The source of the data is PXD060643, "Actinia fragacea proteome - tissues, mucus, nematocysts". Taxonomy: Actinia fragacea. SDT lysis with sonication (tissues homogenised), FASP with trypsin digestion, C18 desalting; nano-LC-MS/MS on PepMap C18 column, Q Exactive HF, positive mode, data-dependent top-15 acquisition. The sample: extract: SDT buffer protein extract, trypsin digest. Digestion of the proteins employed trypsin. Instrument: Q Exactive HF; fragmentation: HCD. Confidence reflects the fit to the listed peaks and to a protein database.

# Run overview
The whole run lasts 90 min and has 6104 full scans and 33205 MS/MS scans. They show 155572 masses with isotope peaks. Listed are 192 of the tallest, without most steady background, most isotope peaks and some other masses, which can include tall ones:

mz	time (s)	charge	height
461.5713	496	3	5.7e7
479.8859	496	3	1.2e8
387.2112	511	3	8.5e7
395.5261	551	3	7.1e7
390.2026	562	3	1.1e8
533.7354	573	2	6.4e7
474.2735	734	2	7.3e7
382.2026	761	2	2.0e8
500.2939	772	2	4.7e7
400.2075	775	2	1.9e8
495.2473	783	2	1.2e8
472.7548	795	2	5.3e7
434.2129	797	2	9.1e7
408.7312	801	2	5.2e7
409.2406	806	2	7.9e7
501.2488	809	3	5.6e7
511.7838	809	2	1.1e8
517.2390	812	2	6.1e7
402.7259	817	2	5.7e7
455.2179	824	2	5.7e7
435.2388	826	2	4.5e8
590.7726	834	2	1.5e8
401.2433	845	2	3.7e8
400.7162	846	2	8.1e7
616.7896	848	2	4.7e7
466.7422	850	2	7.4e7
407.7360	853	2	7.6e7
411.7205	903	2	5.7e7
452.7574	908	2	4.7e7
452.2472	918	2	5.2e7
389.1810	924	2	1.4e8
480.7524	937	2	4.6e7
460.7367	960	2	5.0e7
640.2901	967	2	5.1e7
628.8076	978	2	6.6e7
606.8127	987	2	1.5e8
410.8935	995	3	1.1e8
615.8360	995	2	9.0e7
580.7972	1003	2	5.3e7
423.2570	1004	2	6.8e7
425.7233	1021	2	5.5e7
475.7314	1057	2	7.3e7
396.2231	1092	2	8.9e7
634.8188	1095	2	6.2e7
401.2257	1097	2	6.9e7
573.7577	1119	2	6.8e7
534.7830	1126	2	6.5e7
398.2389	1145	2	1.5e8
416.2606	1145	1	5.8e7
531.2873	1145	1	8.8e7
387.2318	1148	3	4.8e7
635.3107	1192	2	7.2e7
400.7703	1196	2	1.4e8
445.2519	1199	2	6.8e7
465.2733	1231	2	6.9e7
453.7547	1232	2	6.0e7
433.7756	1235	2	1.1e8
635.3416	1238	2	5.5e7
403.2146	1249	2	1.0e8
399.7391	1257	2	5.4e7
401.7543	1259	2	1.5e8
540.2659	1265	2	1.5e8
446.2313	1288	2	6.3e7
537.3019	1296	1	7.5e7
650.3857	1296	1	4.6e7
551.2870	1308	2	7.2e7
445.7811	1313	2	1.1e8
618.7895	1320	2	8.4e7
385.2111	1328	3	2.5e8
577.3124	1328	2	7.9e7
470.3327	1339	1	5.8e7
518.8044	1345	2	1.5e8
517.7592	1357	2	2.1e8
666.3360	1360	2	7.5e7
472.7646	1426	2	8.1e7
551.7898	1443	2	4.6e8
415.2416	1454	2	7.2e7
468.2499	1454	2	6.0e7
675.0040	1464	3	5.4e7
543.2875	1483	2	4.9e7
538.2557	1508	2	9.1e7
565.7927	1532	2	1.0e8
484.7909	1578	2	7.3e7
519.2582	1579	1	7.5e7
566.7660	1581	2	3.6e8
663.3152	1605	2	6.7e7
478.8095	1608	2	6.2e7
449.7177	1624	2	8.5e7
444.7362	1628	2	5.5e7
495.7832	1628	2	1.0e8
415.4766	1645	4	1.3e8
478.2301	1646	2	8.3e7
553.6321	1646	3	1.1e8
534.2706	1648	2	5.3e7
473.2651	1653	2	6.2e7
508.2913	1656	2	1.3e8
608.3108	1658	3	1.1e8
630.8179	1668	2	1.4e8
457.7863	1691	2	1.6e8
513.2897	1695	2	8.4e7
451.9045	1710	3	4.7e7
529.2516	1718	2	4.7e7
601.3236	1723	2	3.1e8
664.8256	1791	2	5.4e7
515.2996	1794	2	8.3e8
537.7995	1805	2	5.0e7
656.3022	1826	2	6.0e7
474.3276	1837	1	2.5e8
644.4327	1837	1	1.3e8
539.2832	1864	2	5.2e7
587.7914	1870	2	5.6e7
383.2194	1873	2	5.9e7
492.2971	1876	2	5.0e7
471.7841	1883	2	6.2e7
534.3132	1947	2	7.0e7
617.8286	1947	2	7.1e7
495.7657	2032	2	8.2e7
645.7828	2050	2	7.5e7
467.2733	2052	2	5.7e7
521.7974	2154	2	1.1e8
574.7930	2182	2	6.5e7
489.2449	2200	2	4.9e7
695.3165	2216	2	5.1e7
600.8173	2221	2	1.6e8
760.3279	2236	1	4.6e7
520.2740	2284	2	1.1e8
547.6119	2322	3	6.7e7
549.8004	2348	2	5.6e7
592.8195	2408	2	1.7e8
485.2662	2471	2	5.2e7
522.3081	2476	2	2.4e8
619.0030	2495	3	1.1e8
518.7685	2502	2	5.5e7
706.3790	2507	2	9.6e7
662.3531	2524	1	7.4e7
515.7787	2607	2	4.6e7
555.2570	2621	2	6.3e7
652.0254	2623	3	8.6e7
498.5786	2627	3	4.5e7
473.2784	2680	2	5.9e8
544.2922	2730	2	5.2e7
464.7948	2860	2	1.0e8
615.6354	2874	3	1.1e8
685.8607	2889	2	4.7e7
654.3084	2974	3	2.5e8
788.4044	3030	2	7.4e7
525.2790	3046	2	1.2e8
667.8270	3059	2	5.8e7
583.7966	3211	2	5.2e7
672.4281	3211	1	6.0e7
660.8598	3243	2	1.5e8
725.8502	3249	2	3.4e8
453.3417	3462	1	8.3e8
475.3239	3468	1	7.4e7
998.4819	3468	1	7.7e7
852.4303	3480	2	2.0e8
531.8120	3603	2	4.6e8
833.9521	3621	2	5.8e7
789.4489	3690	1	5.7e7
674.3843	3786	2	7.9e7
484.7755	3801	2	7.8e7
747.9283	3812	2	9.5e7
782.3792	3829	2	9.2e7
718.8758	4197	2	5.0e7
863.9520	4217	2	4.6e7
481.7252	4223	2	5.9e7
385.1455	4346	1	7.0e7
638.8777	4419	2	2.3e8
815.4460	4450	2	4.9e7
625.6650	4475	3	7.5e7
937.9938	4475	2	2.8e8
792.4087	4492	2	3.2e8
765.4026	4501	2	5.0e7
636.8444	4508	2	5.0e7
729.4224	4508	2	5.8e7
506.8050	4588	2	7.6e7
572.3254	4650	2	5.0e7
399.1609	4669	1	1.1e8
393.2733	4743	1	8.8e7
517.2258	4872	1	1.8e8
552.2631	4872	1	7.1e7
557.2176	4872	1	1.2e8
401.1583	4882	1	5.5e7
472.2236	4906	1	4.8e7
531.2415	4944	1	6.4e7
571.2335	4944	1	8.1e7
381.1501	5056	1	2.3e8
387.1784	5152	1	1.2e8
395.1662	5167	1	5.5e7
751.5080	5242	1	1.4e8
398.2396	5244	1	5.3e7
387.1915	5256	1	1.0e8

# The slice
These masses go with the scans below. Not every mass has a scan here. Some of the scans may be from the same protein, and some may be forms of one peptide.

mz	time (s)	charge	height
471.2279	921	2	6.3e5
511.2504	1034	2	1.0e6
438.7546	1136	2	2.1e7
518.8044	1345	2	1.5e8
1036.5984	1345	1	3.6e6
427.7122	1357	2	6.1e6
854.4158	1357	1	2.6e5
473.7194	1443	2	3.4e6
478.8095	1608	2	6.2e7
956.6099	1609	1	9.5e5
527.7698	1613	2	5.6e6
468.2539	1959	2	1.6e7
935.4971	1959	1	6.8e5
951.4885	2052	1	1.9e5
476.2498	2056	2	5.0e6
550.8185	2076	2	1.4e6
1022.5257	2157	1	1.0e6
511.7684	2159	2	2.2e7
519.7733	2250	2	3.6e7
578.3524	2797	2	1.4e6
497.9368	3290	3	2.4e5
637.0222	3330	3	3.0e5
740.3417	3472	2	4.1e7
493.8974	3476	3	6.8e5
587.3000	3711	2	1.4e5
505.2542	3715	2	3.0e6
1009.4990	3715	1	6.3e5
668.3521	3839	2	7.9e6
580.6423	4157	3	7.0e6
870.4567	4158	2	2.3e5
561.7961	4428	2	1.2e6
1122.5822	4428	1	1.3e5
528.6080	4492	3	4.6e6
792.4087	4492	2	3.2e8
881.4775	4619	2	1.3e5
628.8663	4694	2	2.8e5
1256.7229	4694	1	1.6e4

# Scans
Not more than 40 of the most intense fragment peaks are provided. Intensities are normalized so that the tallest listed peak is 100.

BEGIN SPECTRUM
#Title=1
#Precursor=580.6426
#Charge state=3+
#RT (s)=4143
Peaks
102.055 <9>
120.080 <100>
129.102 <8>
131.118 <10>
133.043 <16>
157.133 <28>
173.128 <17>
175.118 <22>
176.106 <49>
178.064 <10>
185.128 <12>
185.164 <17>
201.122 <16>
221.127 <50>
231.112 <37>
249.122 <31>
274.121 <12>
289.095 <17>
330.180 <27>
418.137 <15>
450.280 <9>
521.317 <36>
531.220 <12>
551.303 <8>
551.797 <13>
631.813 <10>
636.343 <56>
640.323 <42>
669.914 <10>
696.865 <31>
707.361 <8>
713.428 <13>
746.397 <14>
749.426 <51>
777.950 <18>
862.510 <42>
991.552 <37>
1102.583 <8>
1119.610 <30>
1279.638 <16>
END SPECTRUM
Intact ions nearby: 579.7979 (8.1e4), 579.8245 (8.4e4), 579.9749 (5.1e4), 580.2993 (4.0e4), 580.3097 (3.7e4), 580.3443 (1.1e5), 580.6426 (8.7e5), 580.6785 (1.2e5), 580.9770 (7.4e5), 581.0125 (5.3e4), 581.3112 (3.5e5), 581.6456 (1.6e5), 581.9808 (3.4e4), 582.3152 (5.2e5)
Hits:
1) FTVLC[Carbamidomethyl]QELLDAFKR (very high, 99%)
Source protein: Acidic mammalian chitinase-like (LOC116307680, A0A6P8J1N3, Actinia tenebrosa)
Peak identities: F immonium (120.08) | y5 (636.34) | y6 (749.43) | a2 (221.13) | y7 (862.51) | y10^2 (640.32) | y8 (991.55) | b2-18 (231.11) | y4 (521.32) | y11^2 (696.87) | b2 (249.12) | y9 (1119.61) | b3-18 (330.18) | y1 (175.12) | int(TV-28) (173.13) | int(C[Carbamidomethyl]Q) (289.10) | C(cam) immonium (133.04) | int(TV) (201.12) | y10 (1279.64) | int(C[Carbamidomethyl]QE) (418.14) | y12^2 (746.40) | y9-17^2 (551.80) | int(LC[Carbamidomethyl]) (274.12) | int(LC[Carbamidomethyl]QE) (531.22) | y10-17^2 (631.81) | y3 (450.28) | E immonium (102.06) | y9-17 (1102.58) | y9-18^2 (551.30)

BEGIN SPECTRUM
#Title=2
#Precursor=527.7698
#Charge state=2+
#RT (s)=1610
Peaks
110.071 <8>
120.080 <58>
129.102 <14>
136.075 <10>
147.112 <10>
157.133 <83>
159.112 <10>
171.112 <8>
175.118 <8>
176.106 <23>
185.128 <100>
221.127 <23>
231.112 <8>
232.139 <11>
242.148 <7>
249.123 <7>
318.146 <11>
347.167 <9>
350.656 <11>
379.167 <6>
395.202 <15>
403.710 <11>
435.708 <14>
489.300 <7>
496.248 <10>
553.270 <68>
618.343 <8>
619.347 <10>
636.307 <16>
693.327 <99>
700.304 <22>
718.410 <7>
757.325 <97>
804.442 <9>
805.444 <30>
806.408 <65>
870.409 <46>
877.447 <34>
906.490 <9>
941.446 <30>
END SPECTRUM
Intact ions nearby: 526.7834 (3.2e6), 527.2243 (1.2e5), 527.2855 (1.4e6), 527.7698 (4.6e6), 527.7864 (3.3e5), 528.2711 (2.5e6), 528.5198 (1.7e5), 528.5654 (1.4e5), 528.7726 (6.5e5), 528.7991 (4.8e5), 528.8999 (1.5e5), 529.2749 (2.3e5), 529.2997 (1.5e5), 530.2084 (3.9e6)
Hits:
1) IALGM[Oxidation]GTYGR (very high, 99%)
Source protein: Acidic mammalian chitinase-like (LOC116307680, A0A6P8J1N3, Actinia tenebrosa)
Peak identities: b2 (185.13) | y7-64 (693.33) | y7 (757.33) | a2 (157.13) | y5 (553.27) | y8-64 (806.41) | y8 (870.41) | y9-64 (877.45) | y9 (941.45) | y6 (700.30) | y6-64 (636.31) | y3 (395.20) | y8^2 (435.71) | y2 (232.14) | int(LGM[Oxidation]) (318.15) | y6^2 (350.66) | y8-64^2 (403.71) | Y immonium (136.08) | y4 (496.25) | y7-64^2 (347.17) | y1 (175.12) | int(LG) (171.11) | int(ALG) (242.15) | y7^2 (379.17)

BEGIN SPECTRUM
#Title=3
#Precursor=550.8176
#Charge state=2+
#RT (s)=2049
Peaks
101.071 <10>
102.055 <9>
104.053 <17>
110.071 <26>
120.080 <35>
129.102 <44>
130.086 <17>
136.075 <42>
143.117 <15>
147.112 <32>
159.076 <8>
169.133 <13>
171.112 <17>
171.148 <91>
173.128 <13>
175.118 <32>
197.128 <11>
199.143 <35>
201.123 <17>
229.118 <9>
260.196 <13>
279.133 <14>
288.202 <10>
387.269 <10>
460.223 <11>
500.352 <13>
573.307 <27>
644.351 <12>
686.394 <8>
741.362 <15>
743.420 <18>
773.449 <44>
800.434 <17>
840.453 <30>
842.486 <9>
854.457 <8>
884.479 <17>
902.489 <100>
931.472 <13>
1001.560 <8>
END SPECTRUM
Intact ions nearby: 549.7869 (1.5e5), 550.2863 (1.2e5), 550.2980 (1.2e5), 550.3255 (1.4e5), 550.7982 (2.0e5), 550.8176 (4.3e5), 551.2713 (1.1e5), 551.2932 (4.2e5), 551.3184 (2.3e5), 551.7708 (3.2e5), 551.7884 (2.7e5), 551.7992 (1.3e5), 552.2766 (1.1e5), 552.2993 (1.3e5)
Hits:
1) VVEGSEIVLR (very high, 99%)
Source protein: Hemicentin-2-like (LOC116307268, A0A6P8J0D6, Actinia tenebrosa)
Peak identities: y8 (902.49) | a2 (171.15) | y7 (773.45) | b2 (199.14) | y1 (175.12) | int(VE-28) (201.12) | y8-18 (884.48) | y4 (500.35) | y3 (387.27) | y2 (288.20) | E immonium (102.06) | int(VE) (229.12) | y9 (1001.56)

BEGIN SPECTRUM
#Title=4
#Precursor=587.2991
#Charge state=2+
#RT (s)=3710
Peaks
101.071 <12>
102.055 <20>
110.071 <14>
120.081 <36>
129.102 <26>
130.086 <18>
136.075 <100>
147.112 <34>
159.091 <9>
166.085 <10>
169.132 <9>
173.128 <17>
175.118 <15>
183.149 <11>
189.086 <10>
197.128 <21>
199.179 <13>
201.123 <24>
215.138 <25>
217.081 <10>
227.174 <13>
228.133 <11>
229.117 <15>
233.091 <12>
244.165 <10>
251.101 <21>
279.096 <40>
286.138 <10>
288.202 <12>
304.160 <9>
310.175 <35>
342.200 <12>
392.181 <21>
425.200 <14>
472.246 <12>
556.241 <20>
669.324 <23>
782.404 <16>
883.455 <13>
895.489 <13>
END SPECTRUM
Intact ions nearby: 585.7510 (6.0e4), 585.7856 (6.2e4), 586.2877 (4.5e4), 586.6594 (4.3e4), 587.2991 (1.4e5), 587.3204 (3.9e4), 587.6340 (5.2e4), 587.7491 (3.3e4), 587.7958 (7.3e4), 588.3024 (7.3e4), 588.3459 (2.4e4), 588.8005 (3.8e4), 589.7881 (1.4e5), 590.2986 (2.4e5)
Hits:
1) YDLLIMDYK (high, 90%)
Source protein: Poly [ADP-ribose] polymerase (LOC116300988, A0A6P8IGL5, Actinia tenebrosa)
Peak identities: Y immonium (136.08) | b2 (279.10) | y2 (310.18) | y1 (147.11) | y1-18 (129.10) | int(DL-28) (201.12) | y5 (669.32) | b3 (392.18) | a2 (251.10) | y4 (556.24) | y1-17 (130.09) | y6 (782.40) | int(DL) (229.12) | y3 (425.20) | int(LL) (227.17) | y7 (895.49) | int(LL-28) (199.18) | int(DLL) (342.20)

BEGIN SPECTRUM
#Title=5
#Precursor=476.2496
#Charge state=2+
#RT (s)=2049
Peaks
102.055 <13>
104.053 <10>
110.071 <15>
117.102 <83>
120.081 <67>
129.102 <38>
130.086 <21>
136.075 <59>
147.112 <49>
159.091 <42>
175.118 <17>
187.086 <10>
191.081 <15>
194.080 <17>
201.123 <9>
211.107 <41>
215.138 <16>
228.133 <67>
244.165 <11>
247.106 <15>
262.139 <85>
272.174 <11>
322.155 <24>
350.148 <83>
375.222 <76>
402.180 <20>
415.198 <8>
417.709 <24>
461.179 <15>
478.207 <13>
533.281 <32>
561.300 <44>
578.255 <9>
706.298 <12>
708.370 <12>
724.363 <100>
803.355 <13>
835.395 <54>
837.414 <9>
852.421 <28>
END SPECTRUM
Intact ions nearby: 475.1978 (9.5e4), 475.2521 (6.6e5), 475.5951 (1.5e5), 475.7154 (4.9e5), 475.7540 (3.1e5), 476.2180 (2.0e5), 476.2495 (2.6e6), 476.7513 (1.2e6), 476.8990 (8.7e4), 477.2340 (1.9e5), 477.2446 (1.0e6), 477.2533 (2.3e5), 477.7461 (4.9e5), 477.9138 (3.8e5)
Hits:
1) VQYWIDK (very high, 99%)
Source protein: Acidic mammalian chitinase-like (LOC116307680, A0A6P8J1N3, Actinia tenebrosa)
Peak identities: y5 (724.36) | y2 (262.14) | int(YW) (350.15) | y3 (375.22) | b2 (228.13) | Y immonium (136.08) | y6-17 (835.40) | y1 (147.11) | y4 (561.30) | W immonium (159.09) | b2-17 (211.11) | y1-18 (129.10) | y6 (852.42) | int(YW-28) (322.16) | y6-18^2 (417.71) | y1-17 (130.09) | int(QYW) (478.21) | int(YWID) (578.26) | int(WID) (415.20)

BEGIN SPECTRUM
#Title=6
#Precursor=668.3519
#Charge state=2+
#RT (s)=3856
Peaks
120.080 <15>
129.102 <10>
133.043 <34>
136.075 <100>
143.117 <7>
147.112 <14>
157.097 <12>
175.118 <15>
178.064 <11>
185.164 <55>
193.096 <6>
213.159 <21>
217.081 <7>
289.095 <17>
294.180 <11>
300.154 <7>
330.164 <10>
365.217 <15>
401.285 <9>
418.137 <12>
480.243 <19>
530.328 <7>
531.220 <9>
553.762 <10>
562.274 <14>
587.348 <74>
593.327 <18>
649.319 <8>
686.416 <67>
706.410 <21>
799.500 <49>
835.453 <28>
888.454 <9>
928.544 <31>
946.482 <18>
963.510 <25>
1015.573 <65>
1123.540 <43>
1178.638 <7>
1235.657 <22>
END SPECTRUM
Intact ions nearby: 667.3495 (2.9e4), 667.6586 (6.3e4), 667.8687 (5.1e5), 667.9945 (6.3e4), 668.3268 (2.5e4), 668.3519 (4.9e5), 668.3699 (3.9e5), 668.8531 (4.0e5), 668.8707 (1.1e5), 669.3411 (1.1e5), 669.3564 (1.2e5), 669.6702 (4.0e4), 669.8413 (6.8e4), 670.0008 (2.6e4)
Hits:
1) VLC[Carbamidomethyl]QELLDAFK (very high, 99%)
Source protein: Acidic mammalian chitinase-like (LOC116307680, A0A6P8J1N3, Actinia tenebrosa)
Peak identities: a2 (185.16) | y9 (1123.54) | C(cam) immonium (133.04) | y7 (835.45) | y8 (963.51) | y6 (706.41) | b2 (213.16) | y4 (480.24) | y8-17 (946.48) | y5 (593.33) | F immonium (120.08) | y3 (365.22) | y1 (147.11) | y9^2 (562.27) | int(C[Carbamidomethyl]QE) (418.14) | y2 (294.18) | y9-17^2 (553.76) | y1-18 (129.10) | int(LC[Carbamidomethyl]QE) (531.22) | int(LDA) (300.15)

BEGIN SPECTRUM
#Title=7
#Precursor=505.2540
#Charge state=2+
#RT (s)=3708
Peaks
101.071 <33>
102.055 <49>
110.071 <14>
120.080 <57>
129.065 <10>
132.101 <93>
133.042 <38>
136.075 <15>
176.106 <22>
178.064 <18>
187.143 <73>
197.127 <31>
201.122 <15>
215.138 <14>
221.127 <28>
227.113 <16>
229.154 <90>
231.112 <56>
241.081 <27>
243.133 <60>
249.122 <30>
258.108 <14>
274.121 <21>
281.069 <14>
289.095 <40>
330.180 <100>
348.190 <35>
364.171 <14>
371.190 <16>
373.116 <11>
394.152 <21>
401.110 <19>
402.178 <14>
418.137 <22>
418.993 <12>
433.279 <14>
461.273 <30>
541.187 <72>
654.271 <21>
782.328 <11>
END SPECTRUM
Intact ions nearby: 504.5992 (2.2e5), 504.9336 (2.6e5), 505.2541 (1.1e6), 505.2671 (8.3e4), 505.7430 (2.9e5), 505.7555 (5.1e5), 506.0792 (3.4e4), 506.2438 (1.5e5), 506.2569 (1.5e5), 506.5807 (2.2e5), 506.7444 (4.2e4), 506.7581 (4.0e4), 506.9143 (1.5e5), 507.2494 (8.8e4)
Hits:
1) FTVLC[Carbamidomethyl]QEL (high, 95%)
Source protein: Acidic mammalian chitinase-like (LOC116307680, A0A6P8J1N3, Actinia tenebrosa)
Peak identities: b3-18 (330.18) | y1 (132.10) | y2-18 (243.13) | F immonium (120.08) | b2-18 (231.11) | E immonium (102.06) | C(cam) immonium (133.04) | b3 (348.19) | Q immonium (101.07) | b2 (249.12) | b4 (461.27) | a2 (221.13) | int(C[Carbamidomethyl]QE) (418.14) | y3-18 (371.19) | a4 (433.28) | int(LC[Carbamidomethyl]Q) (402.18)

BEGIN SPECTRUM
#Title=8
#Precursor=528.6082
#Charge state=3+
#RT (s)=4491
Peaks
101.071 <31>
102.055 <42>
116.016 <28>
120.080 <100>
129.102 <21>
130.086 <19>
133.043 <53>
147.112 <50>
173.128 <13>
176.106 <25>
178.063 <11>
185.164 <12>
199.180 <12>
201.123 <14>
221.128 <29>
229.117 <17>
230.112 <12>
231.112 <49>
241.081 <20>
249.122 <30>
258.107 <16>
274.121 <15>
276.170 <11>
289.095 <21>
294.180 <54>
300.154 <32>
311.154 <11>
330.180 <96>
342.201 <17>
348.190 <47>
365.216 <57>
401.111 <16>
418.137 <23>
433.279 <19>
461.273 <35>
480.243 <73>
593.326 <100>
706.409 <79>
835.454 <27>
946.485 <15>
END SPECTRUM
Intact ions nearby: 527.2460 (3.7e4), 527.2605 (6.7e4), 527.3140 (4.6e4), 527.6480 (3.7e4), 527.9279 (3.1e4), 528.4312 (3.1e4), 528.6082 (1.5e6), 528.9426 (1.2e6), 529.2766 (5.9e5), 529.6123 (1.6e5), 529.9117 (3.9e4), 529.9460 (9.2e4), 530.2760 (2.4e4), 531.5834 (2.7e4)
Compared with scan 1, this peptide measures about 156.10 Da lighter. Shared peaks include scan 1's b2. Moved by the same mass: that scan's y3 to 294.18 (y2 here), y4 to 365.22 (y3 here), y5 to 480.24 (y4 here), y6 to 593.33 (y5 here), y7 to 706.41 (y6 here).
Hits:
1) FTVLC[Carbamidomethyl]QELLDAFK (very high, 99%)
Source protein: Acidic mammalian chitinase-like (LOC116307680, A0A6P8J1N3, Actinia tenebrosa)
Peak identities: y5 (593.33) | F immonium (120.08) | b3-18 (330.18) | y6 (706.41) | y4 (480.24) | y3 (365.22) | y2 (294.18) | C(cam) immonium (133.04) | y1 (147.11) | b2-18 (231.11) | b3 (348.19) | E immonium (102.06) | b4 (461.27) | int(LDA) (300.15) | Q immonium (101.07) | b2 (249.12) | a2 (221.13) | y7 (835.45) | int(C[Carbamidomethyl]QE) (418.14) | y1-18 (129.10) | int(C[Carbamidomethyl]Q) (289.10) | y1-17 (130.09) | a4 (433.28) | int(LLD) (342.20) | int(LD) (229.12) | int(QE) (258.11) | int(LC[Carbamidomethyl]) (274.12) | y8-17 (946.49) | int(TV) (201.12) | int(TV-28) (173.13) | int(QE-28) (230.11) | y2-18 (276.17)

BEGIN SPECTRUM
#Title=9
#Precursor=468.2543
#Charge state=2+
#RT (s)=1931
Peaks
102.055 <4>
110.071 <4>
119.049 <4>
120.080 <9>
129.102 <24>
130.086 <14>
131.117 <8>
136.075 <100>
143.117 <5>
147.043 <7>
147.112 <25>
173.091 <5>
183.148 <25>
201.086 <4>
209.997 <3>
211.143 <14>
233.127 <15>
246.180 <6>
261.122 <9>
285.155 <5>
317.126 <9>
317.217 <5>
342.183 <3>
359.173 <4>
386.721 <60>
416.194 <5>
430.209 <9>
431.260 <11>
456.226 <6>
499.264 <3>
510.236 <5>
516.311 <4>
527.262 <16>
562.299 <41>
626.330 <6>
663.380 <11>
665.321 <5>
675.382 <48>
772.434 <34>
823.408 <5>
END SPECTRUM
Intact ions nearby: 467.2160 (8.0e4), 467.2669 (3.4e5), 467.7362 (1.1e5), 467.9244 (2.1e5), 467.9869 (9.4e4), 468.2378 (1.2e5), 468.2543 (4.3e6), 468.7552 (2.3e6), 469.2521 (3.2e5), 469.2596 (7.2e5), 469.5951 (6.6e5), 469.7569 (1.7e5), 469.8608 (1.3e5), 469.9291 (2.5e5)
Hits:
1) YPLMNAVK (very high, 99%)
Source protein: Acidic mammalian chitinase-like (LOC116307680, A0A6P8J1N3, Actinia tenebrosa)
Peak identities: Y immonium (136.08) | y7^2 (386.72) | y6 (675.38) | y5 (562.30) | y7 (772.43) | y1 (147.11) | int(PL-28) (183.15) | y1-18 (129.10) | int(PLMNA) (527.26) | a2 (233.13) | y1-17 (130.09) | int(PL) (211.14) | y4 (431.26) | int(MNA) (317.13) | b2 (261.12) | int(LMNA) (430.21) | y2 (246.18) | int(PLMNAV) (626.33) | int(PLMN) (456.23) | y3 (317.22) | int(NAV) (285.16) | int(MNAV) (416.19) | int(LMN) (359.17) | int(PLM) (342.18)

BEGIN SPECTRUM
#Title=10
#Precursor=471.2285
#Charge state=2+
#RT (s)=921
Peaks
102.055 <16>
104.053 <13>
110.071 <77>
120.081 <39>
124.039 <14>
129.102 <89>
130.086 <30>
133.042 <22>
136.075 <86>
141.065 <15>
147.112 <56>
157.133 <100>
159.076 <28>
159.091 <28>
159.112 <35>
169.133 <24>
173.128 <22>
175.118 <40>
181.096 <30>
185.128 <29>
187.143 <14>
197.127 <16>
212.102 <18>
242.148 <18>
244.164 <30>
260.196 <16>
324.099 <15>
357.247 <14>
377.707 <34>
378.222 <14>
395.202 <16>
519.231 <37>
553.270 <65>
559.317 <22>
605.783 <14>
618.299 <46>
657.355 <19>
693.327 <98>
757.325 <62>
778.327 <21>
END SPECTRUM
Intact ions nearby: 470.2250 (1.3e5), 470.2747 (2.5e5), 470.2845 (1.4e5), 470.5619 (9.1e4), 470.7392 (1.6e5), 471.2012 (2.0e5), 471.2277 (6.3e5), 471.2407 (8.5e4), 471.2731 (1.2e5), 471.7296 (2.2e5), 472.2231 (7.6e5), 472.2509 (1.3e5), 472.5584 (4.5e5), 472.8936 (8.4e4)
Against scan 2, the neutral mass is about 113.08 Da lighter. Shared peaks include that scan's y1, y3, y5 and y7.
Hits:
1) ALGM[Oxidation]GTYGR (very high, 99%)
Source protein: Acidic mammalian chitinase-like (LOC116307680, A0A6P8J1N3, Actinia tenebrosa)
Peak identities: a2 (157.13) | y7-64 (693.33) | Y immonium (136.08) | y5 (553.27) | y7 (757.33) | y1 (175.12) | b2 (185.13) | b3 (242.15) | y3 (395.20) | M immonium (104.05)

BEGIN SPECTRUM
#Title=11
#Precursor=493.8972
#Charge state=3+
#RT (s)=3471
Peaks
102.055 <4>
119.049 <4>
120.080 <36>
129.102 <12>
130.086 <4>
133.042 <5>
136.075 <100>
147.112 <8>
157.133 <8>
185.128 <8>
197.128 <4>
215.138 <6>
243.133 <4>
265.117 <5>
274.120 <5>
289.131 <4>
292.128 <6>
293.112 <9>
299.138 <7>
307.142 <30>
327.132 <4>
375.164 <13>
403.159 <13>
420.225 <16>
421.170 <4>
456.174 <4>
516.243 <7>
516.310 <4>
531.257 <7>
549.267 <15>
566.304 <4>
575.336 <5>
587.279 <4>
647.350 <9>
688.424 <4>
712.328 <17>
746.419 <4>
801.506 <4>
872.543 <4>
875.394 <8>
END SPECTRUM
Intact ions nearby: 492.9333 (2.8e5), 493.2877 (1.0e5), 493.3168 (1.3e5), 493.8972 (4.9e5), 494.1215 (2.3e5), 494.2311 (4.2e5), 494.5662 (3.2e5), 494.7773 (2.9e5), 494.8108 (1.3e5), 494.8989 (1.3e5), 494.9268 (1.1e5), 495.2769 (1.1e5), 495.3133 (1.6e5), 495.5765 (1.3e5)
Hits:
1) ESGFLAYYEIC[Carbamidomethyl]K (very high, 99%)
Source protein: Acidic mammalian chitinase-like (LOC116307680, A0A6P8J1N3, Actinia tenebrosa)
Peak identities: Y immonium (136.08) | F immonium (120.08) | y2 (307.14) | y5 (712.33) | y3 (420.23) | y4 (549.27) | b4-18 (403.16) | y1-18 (129.10) | int(YE) (293.11) | y1 (147.11) | y6 (875.39) | int(LA) (185.13) | int(LA-28) (157.13) | b5-18 (516.24) | int(YY-28) (299.14) | y4-18 (531.26) | int(EI-28) (215.14) | int(SGF) (292.13) | C(cam) immonium (133.04) | int(IC[Carbamidomethyl]) (274.12) | int(YE-28) (265.12) | int(YY) (327.13) | b6-18 (587.28) | int(EI) (243.13) | b4 (421.17) | int(YYE) (456.17) | a1 (102.06) | y2-18 (289.13) | y1-17 (130.09)

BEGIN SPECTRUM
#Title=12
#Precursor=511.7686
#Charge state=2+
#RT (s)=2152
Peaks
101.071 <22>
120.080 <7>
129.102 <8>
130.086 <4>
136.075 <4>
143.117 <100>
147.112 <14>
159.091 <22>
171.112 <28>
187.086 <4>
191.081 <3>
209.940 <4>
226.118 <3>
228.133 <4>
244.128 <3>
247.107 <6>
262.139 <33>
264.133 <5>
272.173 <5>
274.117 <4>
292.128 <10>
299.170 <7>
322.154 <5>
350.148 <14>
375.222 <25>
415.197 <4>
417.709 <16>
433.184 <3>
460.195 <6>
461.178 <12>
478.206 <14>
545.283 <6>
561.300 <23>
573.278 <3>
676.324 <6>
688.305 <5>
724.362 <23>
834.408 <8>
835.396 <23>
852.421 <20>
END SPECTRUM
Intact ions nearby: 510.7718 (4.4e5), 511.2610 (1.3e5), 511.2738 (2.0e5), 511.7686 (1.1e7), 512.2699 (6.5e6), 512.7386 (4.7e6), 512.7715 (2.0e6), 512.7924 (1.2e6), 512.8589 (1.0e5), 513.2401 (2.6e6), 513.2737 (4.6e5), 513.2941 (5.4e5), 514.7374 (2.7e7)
Relative to scan 5, the neutral mass is about 71.04 Da heavier. Recurring here: scan 5's y1, y2, y3, y4, y5 and y6. Moved by the same mass: that scan's b2 to 299.17 (b3 here).
Hits:
1) AVQYWIDK (very high, 99%)
Source protein: Acidic mammalian chitinase-like (LOC116307680, A0A6P8J1N3, Actinia tenebrosa)
Peak identities: a2 (143.12) | y2 (262.14) | b2 (171.11) | y3 (375.22) | y5 (724.36) | y6-17 (835.40) | y4 (561.30) | W immonium (159.09) | Q immonium (101.07) | y6 (852.42) | y6-18^2 (417.71) | y1 (147.11) | int(YW) (350.15) | int(QYW) (478.21) | int(QY) (292.13) | y6-18 (834.41) | y1-18 (129.10) | b3 (299.17) | int(QY-28) (264.13) | int(YW-28) (322.15) | y1-17 (130.09) | Y immonium (136.08) | int(VQ) (228.13) | int(WID) (415.20) | y2-18 (244.13)

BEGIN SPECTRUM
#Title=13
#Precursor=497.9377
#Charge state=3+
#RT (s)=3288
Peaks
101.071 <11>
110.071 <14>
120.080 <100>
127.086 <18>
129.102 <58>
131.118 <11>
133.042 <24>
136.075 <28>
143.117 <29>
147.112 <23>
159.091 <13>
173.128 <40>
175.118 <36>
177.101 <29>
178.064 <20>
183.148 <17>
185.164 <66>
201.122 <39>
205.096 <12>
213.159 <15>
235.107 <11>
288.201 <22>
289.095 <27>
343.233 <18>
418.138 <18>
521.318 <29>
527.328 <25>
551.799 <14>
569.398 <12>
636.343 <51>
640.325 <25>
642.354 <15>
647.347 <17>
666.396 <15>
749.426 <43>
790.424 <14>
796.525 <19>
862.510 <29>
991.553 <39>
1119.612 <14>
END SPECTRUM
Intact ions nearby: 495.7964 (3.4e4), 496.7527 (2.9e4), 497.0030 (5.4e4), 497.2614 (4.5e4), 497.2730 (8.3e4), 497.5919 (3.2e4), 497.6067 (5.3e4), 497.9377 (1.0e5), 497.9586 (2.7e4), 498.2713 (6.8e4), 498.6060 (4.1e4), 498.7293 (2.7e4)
Compared with scan 6, this peptide measures about 156.10 Da heavier. The peaks in common include that scan's b2. Moved by the same mass: scan 6's y3 to 521.32 (y4 here), y4 to 636.34 (y5 here), y5 to 749.43 (y6 here), y6 to 862.51 (y7 here), y7 to 991.55 (y8 here).
Hits:
1) VLC[Carbamidomethyl]QELLDAFKR (very high, 99%)
Source protein: Acidic mammalian chitinase-like (LOC116307680, A0A6P8J1N3, Actinia tenebrosa)
Peak identities: F immonium (120.08) | a2 (185.16) | y5 (636.34) | y6 (749.43) | y8 (991.55) | y1 (175.12) | y4 (521.32) | y7 (862.51) | int(C[Carbamidomethyl]Q) (289.10) | y10^2 (640.33) | C(cam) immonium (133.04) | int(C[Carbamidomethyl]QE) (418.14) | b2 (213.16) | y9-17^2 (551.80) | y9 (1119.61) | Q immonium (101.07)

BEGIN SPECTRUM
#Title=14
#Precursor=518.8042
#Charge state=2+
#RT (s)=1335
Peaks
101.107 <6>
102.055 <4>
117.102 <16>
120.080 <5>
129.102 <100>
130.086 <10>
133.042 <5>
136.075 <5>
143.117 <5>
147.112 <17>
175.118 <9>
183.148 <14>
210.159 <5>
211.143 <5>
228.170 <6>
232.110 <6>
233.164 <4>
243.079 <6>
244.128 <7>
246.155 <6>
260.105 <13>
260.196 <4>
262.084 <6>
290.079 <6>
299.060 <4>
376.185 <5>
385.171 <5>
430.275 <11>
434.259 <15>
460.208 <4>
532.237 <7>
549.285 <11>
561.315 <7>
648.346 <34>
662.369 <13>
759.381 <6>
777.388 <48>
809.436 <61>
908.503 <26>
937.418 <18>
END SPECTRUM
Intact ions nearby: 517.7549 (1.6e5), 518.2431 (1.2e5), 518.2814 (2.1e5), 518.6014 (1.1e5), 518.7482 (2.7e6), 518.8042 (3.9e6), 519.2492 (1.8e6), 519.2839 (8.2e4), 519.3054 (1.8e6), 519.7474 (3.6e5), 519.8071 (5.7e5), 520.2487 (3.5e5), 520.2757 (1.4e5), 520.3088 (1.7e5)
Hits:
1) KVFIDSSIK (very high, 99%)
Source protein: Acidic mammalian chitinase-like (LOC116307680, A0A6P8J1N3, Actinia tenebrosa)
Peak identities: y1-18 (129.10) | y7 (809.44) | y8 (908.50) | y1 (147.11) | y4 (434.26) | y6 (662.37) | y5 (549.29) | y1-17 (130.09) | b2 (228.17) | a1 (101.11) | F immonium (120.08) | int(FID) (376.19) | b2-18 (210.16) | b2-17 (211.14) | y2 (260.20)
Further peaks fit a co-eluting peptide: VC[Carbamidomethyl]ESMAIAR, 2+, precursor 518.75. Ions: y1 (175.12) | y2 (246.16) | b2 (260.11) | y4 (430.28) | y5 (561.32) | y6 (648.35) | y7 (777.39) | y8 (937.42)

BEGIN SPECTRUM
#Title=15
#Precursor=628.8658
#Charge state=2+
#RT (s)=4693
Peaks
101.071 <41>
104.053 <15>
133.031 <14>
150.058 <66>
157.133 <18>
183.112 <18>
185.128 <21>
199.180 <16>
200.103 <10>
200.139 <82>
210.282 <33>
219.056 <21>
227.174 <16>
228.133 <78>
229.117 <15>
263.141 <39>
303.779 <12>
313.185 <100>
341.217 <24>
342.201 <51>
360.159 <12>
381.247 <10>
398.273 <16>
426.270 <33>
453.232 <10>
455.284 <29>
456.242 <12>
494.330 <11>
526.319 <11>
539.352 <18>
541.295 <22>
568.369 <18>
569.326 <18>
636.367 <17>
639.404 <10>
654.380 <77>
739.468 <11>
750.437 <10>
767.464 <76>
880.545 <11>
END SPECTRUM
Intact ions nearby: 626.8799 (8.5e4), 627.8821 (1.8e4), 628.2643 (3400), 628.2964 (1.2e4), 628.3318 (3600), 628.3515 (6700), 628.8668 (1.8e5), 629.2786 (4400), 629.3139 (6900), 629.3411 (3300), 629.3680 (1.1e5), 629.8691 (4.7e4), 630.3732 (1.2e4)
Hits:
1) IAQILDLINLM (very high, 99%)
Source protein: Acidic mammalian chitinase-like (LOC116307680, A0A6P8J1N3, Actinia tenebrosa)
Peak identities: b3 (313.19) | int(IN-28) (200.14) | int(IN) (228.13) | b6 (654.38) | b7 (767.46) | y1 (150.06) | int(ILD) (342.20) | Q immonium (101.07) | y2 (263.14) | b4 (426.27) | int(ILDL) (455.28) | int(LIN) (341.22) | b2 (185.13) | b5 (539.35) | a2 (157.13) | b6-18 (636.37) | a4 (398.27) | int(IL-28) (199.18) | int(IL) (227.17) | int(LD) (229.12) | M immonium (104.05) | int(DLIN) (456.24) | y3-17 (360.16) | a7 (739.47) | b8 (880.55) | int(AQ) (200.10) | b7-17 (750.44)

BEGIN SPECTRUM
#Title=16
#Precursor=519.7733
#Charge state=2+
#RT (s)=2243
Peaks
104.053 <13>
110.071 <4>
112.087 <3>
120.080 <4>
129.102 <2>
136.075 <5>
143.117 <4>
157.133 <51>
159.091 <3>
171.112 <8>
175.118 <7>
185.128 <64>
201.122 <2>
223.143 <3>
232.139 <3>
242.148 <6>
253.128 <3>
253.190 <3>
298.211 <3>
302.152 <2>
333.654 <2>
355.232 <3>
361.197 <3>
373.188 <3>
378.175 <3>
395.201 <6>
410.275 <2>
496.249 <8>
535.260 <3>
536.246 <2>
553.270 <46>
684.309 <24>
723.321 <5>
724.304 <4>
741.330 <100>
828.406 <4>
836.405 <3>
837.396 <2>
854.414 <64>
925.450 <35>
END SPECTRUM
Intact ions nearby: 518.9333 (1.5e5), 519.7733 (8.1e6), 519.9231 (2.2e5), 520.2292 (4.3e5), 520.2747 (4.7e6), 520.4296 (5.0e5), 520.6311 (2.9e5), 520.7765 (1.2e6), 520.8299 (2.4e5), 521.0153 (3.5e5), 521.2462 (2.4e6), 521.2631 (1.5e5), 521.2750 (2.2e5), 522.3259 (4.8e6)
Against scan 2, this peptide measures about 15.99 Da lighter. Recurring here: that scan's b2, y1, y2, y3, y4 and y5. Shifted by that mass: that scan's y6 to 684.31, y7 to 741.33, y8 to 854.41, y9 to 925.45.
Hits:
1) IALGMGTYGR (very high, 99%)
Source protein: Acidic mammalian chitinase-like (LOC116307680, A0A6P8J1N3, Actinia tenebrosa)
Peak identities: y7 (741.33) | b2 (185.13) | y8 (854.41) | a2 (157.13) | y5 (553.27) | y9 (925.45) | y6 (684.31) | M immonium (104.05) | int(LG) (171.11) | y4 (496.25) | y1 (175.12) | int(ALG) (242.15) | y3 (395.20) | Y immonium (136.08) | y7-18 (723.32) | y7-17 (724.30) | int(LG-28) (143.12) | y3-17 (378.18) | y2 (232.14) | int(ALGM) (373.19) | b3 (298.21) | y8-18 (836.41) | b4 (355.23) | y5-18 (535.26) | R-17 immonium (112.09) | y6-18^2 (333.65) | y8-17 (837.40) | y5-17 (536.25) | int(LGM) (302.15)

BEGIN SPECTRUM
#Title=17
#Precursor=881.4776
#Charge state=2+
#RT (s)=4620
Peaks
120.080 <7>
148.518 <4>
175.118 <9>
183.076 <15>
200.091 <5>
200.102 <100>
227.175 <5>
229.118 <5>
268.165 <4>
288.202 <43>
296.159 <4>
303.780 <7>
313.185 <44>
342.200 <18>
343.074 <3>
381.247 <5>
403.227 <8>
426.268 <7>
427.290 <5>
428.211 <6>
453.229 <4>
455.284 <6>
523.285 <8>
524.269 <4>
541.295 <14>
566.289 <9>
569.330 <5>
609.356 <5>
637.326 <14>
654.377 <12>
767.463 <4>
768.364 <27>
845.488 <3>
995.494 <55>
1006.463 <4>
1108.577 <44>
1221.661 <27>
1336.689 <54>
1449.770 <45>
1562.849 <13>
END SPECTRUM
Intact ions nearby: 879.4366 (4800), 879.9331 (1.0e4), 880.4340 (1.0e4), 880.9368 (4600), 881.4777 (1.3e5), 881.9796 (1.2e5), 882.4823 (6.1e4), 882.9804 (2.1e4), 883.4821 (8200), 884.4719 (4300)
Hits:
1) AQILDLINLMAYDLR (very high, 99%)
Source protein: Acidic mammalian chitinase-like (LOC116307680, A0A6P8J1N3, Actinia tenebrosa)
Peak identities: b2 (200.10) | y8 (995.49) | y11 (1336.69) | y12 (1449.77) | b3 (313.19) | y9 (1108.58) | y2 (288.20) | y10 (1221.66) | y6 (768.36) | int(ILD) (342.20) | b2-17 (183.08) | y5 (637.33) | b5 (541.30) | y13 (1562.85) | b6 (654.38) | y1 (175.12) | y4 (566.29) | y3 (403.23) | b5-18 (523.29) | b4 (426.27) | int(ILDL) (455.28) | int(LD) (229.12) | int(IL) (227.18) | b5-17 (524.27) | b7 (767.46) | b3-17 (296.16)

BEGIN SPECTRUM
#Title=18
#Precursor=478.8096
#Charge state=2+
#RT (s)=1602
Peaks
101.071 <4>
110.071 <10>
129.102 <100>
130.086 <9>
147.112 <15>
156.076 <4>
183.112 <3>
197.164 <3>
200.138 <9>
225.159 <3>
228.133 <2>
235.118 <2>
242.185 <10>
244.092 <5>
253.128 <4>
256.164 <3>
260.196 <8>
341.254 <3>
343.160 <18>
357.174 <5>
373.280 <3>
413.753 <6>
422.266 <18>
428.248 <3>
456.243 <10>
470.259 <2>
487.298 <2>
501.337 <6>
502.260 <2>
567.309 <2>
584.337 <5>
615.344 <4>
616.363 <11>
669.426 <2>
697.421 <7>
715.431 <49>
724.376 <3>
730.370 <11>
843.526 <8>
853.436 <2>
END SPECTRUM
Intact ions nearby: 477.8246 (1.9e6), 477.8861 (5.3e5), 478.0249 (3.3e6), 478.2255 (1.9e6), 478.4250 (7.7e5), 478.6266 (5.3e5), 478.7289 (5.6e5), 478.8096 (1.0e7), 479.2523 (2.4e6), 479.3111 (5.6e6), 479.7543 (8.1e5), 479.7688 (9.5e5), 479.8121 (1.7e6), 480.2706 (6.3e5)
Hits:
1) LKVDQIIK (very high, 99%)
Source protein: Acidic mammalian chitinase-like (LOC116307680, A0A6P8J1N3, Actinia tenebrosa)
Peak identities: y1-18 (129.10) | y6 (715.43) | int(VDQ) (343.16) | y7^2 (422.27) | y1 (147.11) | y5 (616.36) | int(VDQI) (456.24) | b2 (242.19) | y1-17 (130.09) | y2 (260.20) | y7 (843.53) | b6 (697.42) | y4 (501.34) | y7-17^2 (413.75) | b5 (584.34) | int(DQI) (357.17) | int(DQ) (244.09) | Q immonium (101.07) | b3 (341.25) | y3 (373.28) | b2-17 (225.16) | b5-17 (567.31) | int(DQII) (470.26) | a6 (669.43)

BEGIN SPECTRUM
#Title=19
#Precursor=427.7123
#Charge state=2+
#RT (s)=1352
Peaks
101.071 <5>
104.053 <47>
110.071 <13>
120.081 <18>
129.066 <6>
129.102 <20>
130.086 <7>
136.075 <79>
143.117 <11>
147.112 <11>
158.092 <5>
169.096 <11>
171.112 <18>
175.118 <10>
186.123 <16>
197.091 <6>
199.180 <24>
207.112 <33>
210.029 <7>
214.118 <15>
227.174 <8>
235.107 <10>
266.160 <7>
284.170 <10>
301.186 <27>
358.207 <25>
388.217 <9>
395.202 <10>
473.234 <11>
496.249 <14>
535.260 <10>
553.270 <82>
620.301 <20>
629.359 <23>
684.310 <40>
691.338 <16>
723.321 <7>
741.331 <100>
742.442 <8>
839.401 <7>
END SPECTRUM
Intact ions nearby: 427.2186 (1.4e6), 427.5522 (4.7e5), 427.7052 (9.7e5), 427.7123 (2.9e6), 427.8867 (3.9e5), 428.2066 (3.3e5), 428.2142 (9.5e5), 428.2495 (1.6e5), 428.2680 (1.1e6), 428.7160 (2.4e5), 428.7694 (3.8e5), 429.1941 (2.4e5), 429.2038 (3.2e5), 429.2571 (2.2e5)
Compared with scan 16, this peptide measures about 184.12 Da lighter. Shared peaks include that scan's y1, y3, y4, y5, y6 and y7. Shifted by that mass: scan 16's b4 to 171.11 (b2 here).
Hits:
1) LGMGTYGR (very high, 99%)
Source protein: Acidic mammalian chitinase-like (LOC116307680, A0A6P8J1N3, Actinia tenebrosa)
Peak identities: y7 (741.33) | y5 (553.27) | Y immonium (136.08) | M immonium (104.05) | y6 (684.31) | b2 (171.11) | y4 (496.25) | a2 (143.12) | y3 (395.20) | y5-18 (535.26) | y1 (175.12) | y7-18 (723.32) | y1-17 (158.09)

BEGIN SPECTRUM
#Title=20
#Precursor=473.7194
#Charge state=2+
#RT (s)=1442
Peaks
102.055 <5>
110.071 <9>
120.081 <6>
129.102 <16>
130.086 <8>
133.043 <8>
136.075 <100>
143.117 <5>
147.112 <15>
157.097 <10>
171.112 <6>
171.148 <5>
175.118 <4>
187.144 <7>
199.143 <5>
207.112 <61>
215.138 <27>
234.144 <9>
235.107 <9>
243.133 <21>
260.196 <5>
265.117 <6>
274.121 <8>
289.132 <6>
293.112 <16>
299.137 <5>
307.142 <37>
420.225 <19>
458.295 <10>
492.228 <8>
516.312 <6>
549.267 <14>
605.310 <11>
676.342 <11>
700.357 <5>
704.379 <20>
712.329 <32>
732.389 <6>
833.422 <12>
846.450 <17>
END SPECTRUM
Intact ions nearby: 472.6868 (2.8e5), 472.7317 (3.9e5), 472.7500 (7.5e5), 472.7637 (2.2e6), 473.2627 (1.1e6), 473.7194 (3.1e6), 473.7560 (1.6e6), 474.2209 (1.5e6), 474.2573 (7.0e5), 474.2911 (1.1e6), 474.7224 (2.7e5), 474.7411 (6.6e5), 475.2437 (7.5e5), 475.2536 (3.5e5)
Against scan 11, the neutral mass is about 533.25 Da lighter. Recurring here: scan 11's y1, y2, y3, y4 and y5.
Hits:
1) AYYEIC[Carbamidomethyl]K (very high, 99%)
Source protein: Acidic mammalian chitinase-like (LOC116307680, A0A6P8J1N3, Actinia tenebrosa)
Peak identities: Y immonium (136.08) | a2 (207.11) | y2 (307.14) | y5 (712.33) | int(EI-28) (215.14) | int(EI) (243.13) | y3 (420.23) | int(YE) (293.11) | y1-18 (129.10) | y1 (147.11) | y4 (549.27) | b2 (235.11) | y1-17 (130.09) | int(IC[Carbamidomethyl]) (274.12) | C(cam) immonium (133.04) | int(YE-28) (265.12) | y2-18 (289.13) | E immonium (102.06)

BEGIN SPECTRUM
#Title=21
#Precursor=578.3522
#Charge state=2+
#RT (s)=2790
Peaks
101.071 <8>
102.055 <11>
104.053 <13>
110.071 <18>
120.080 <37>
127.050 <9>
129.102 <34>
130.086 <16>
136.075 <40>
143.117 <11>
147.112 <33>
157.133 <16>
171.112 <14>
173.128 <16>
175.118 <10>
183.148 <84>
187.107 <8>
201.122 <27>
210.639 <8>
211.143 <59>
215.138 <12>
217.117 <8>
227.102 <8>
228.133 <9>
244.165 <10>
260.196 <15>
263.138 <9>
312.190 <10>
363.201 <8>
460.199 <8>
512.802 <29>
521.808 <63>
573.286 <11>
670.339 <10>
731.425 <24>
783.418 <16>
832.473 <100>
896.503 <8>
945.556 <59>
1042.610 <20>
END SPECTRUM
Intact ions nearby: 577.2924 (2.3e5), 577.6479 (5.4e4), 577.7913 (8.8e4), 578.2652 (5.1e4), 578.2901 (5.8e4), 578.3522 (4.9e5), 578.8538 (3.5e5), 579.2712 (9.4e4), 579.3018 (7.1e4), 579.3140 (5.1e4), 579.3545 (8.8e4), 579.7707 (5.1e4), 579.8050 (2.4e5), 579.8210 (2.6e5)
Hits:
1) LPLTTEQILK (very high, 99%)
Source protein: Apoptotic chromatin condensation inducer in the nucleus-like isoform X1 (LOC116289686, A0A6P8H7U3, Actinia tenebrosa)
Peak identities: y7 (832.47) | a2 (183.15) | y9^2 (521.81) | y8 (945.56) | b2 (211.14) | y1-18 (129.10) | y1 (147.11) | y9-18^2 (512.80) | y6 (731.43) | y9 (1042.61) | b7 (783.42) | y1-17 (130.09) | y2 (260.20) | int(LT) (215.14) | E immonium (102.06) | int(PLT) (312.19) | int(PLTTEQ) (670.34) | int(TTEQ) (460.20) | b8 (896.50) | Q immonium (101.07)

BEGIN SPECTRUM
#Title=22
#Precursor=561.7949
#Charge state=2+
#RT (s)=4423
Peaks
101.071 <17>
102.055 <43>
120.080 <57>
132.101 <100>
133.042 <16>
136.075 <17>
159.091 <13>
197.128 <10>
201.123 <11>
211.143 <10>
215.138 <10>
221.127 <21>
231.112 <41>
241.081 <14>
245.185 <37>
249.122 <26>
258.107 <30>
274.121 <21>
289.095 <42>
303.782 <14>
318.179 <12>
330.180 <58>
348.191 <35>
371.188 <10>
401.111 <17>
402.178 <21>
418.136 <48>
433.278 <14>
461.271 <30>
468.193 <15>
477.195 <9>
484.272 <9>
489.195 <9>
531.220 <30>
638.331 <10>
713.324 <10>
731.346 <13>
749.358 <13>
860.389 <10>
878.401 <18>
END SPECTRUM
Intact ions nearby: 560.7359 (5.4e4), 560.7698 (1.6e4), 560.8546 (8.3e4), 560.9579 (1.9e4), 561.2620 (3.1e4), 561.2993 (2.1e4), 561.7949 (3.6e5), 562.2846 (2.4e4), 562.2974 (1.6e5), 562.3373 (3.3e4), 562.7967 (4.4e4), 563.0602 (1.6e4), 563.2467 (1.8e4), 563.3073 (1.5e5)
Against scan 7, this peptide measures about 113.08 Da heavier. Recurring here: scan 7's b2, b3, b4 and y1.
Hits:
1) FTVLC[Carbamidomethyl]QELL (very high, 99%)
Source protein: Acidic mammalian chitinase-like (LOC116307680, A0A6P8J1N3, Actinia tenebrosa)
Peak identities: y1 (132.10) | b3-18 (330.18) | F immonium (120.08) | int(C[Carbamidomethyl]QE) (418.14) | E immonium (102.06) | int(C[Carbamidomethyl]Q) (289.10) | b2-18 (231.11) | y2 (245.19) | b3 (348.19) | int(LC[Carbamidomethyl]QE) (531.22) | int(QE) (258.11) | b4 (461.27) | b2 (249.12) | a2 (221.13) | int(LC[Carbamidomethyl]) (274.12) | int(LC[Carbamidomethyl]Q) (402.18) | b7 (878.40) | Q immonium (101.07) | C(cam) immonium (133.04) | a4 (433.28) | b6 (749.36) | b6-18 (731.35) | int(TV) (201.12) | int(QEL) (371.19) | b7-18 (860.39) | y4-18 (484.27)

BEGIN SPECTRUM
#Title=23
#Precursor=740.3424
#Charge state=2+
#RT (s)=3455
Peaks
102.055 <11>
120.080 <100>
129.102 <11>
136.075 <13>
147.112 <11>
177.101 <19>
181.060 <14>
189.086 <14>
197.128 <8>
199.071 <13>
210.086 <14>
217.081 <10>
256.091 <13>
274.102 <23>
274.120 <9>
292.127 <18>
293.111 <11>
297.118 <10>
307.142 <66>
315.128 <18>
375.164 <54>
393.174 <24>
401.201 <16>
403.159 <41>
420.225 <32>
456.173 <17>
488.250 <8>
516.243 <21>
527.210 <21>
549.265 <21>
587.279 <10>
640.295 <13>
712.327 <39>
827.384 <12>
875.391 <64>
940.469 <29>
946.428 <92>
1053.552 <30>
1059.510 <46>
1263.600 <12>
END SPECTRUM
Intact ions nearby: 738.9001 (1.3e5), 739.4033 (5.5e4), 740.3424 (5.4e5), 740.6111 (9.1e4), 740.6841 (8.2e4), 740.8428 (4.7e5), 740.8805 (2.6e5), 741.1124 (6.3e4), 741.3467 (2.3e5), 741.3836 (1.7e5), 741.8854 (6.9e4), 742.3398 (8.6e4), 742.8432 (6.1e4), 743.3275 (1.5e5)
The same neutral mass as scan 11, at another charge and at about the same time. The peaks in common include that scan's y1, y2, y3, y4, y5 and y6.
Hits:
1) ESGFLAYYEIC[Carbamidomethyl]K (very high, 99%)
Source protein: Acidic mammalian chitinase-like (LOC116307680, A0A6P8J1N3, Actinia tenebrosa)
Peak identities: F immonium (120.08) | y7 (946.43) | y2 (307.14) | y6 (875.39) | y8 (1059.51) | b4-18 (403.16) | y5 (712.33) | y3 (420.23) | b3 (274.10) | int(AYYE) (527.21) | y4 (549.27) | b5-18 (516.24) | int(SGF) (292.13) | int(YYE) (456.17) | a2 (189.09) | b2-18 (199.07) | Y immonium (136.08) | b3-18 (256.09) | y10 (1263.60) | int(YE) (293.11) | y1-18 (129.10) | y1 (147.11) | a1 (102.06) | b2 (217.08) | b6-18 (587.28) | int(IC[Carbamidomethyl]) (274.12)

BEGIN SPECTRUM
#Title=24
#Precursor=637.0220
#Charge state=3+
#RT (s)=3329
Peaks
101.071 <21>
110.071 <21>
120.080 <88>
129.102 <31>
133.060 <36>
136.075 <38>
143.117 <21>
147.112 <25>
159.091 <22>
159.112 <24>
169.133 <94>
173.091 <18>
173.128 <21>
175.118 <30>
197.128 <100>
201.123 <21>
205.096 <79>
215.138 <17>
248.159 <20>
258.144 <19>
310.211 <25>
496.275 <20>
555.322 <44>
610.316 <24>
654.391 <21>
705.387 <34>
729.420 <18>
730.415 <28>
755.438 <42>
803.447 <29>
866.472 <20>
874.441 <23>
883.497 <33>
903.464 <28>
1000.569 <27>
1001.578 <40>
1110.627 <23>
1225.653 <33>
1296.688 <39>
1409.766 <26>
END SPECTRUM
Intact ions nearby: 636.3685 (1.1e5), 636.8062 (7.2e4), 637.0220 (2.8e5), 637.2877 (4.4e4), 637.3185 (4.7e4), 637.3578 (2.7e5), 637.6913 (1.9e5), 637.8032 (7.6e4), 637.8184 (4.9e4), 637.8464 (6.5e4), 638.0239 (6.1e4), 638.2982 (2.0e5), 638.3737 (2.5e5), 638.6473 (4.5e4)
Hits:
1) FGVPVIADGGIQTVGHITK (very high, 99%)
Source protein: Inosine-5'-monophosphate dehydrogenase (LOC116305143, A0A6P8IV62, Actinia tenebrosa)
Peak identities: int(VP) (197.13) | int(VP-28) (169.13) | F immonium (120.08) | b2 (205.10) | y5 (555.32) | y7 (755.44) | y13 (1296.69) | y14^2 (705.39) | y8 (883.50) | y12 (1225.65) | y1-18 (129.10) | y16^2 (803.45) | y14 (1409.77) | y1 (147.11) | int(PVI) (310.21) | y11 (1110.63) | int(TV) (201.12) | int(TV-28) (173.13) | H immonium (110.07) | Q immonium (101.07) | y6 (654.39) | y8-17 (866.47) | y2 (248.16) | int(PVIAD) (496.28) | int(TVG) (258.14) | int(IT) (215.14)

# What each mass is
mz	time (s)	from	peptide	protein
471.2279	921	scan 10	ALGM[Oxidation]GTYGR	Acidic mammalian chitinase-like (A0A6P8J1N3)
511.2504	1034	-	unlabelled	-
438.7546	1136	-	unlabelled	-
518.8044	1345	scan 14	KVFIDSSIK	Acidic mammalian chitinase-like (A0A6P8J1N3)
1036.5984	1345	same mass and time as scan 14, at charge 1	KVFIDSSIK	Acidic mammalian chitinase-like (A0A6P8J1N3)
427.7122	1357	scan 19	LGMGTYGR	Acidic mammalian chitinase-like (A0A6P8J1N3)
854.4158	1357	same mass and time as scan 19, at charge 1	LGMGTYGR	Acidic mammalian chitinase-like (A0A6P8J1N3)
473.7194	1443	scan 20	AYYEIC[Carbamidomethyl]K	Acidic mammalian chitinase-like (A0A6P8J1N3)
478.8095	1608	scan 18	LKVDQIIK	Acidic mammalian chitinase-like (A0A6P8J1N3)
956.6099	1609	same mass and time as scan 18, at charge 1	LKVDQIIK	Acidic mammalian chitinase-like (A0A6P8J1N3)
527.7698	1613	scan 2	IALGM[Oxidation]GTYGR	Acidic mammalian chitinase-like (A0A6P8J1N3)
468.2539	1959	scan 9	YPLMNAVK	Acidic mammalian chitinase-like (A0A6P8J1N3)
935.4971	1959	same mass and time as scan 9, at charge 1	YPLMNAVK	Acidic mammalian chitinase-like (A0A6P8J1N3)
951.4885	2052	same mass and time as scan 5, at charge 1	VQYWIDK	Acidic mammalian chitinase-like (A0A6P8J1N3)
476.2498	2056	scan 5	VQYWIDK	Acidic mammalian chitinase-like (A0A6P8J1N3)
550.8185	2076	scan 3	VVEGSEIVLR	Hemicentin-2-like (A0A6P8J0D6)
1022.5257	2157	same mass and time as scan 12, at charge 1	AVQYWIDK	Acidic mammalian chitinase-like (A0A6P8J1N3)
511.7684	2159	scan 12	AVQYWIDK	Acidic mammalian chitinase-like (A0A6P8J1N3)
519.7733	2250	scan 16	IALGMGTYGR	Acidic mammalian chitinase-like (A0A6P8J1N3)
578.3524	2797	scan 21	LPLTTEQILK	Apoptotic chromatin condensation inducer in the nucleus-like isoform X1 (A0A6P8H7U3)
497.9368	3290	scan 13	VLC[Carbamidomethyl]QELLDAFKR	Acidic mammalian chitinase-like (A0A6P8J1N3)
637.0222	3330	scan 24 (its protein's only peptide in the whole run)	FGVPVIADGGIQTVGHITK	Inosine-5'-monophosphate dehydrogenase (A0A6P8IV62) (rests on one peptide)
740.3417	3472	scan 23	ESGFLAYYEIC[Carbamidomethyl]K	Acidic mammalian chitinase-like (A0A6P8J1N3)
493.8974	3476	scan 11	ESGFLAYYEIC[Carbamidomethyl]K	Acidic mammalian chitinase-like (A0A6P8J1N3)
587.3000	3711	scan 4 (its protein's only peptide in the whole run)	YDLLIMDYK	Poly [ADP-ribose] polymerase (A0A6P8IGL5) (rests on one peptide)
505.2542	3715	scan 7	FTVLC[Carbamidomethyl]QEL	Acidic mammalian chitinase-like (A0A6P8J1N3)
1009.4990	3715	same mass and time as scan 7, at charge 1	FTVLC[Carbamidomethyl]QEL	Acidic mammalian chitinase-like (A0A6P8J1N3)
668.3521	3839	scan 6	VLC[Carbamidomethyl]QELLDAFK	Acidic mammalian chitinase-like (A0A6P8J1N3)
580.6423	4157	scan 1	FTVLC[Carbamidomethyl]QELLDAFKR	Acidic mammalian chitinase-like (A0A6P8J1N3)
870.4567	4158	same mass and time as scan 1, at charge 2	FTVLC[Carbamidomethyl]QELLDAFKR	Acidic mammalian chitinase-like (A0A6P8J1N3)
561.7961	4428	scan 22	FTVLC[Carbamidomethyl]QELL	Acidic mammalian chitinase-like (A0A6P8J1N3)
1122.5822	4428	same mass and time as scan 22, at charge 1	FTVLC[Carbamidomethyl]QELL	Acidic mammalian chitinase-like (A0A6P8J1N3)
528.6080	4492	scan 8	FTVLC[Carbamidomethyl]QELLDAFK	Acidic mammalian chitinase-like (A0A6P8J1N3)
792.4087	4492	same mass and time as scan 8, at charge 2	FTVLC[Carbamidomethyl]QELLDAFK	Acidic mammalian chitinase-like (A0A6P8J1N3)
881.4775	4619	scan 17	AQILDLINLMAYDLR	Acidic mammalian chitinase-like (A0A6P8J1N3)
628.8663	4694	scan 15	IAQILDLINLM	Acidic mammalian chitinase-like (A0A6P8J1N3)
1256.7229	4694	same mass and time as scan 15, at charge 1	IAQILDLINLM	Acidic mammalian chitinase-like (A0A6P8J1N3)

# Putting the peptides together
- Scans 1, 2, 5, 6, 7, 8, 9, 10, 11, 12, 13, 14, 15, 16, 17, 18, 19, 20, 22 and 23: 18 peptides of Acidic mammalian chitinase-like (LOC116307680, A0A6P8J1N3, Actinia tenebrosa). These scans cover residues 117-125, 158-171, 203-218, 244-251, 258-267, 295-306, 341-348 and 375-382 of its 453 residues.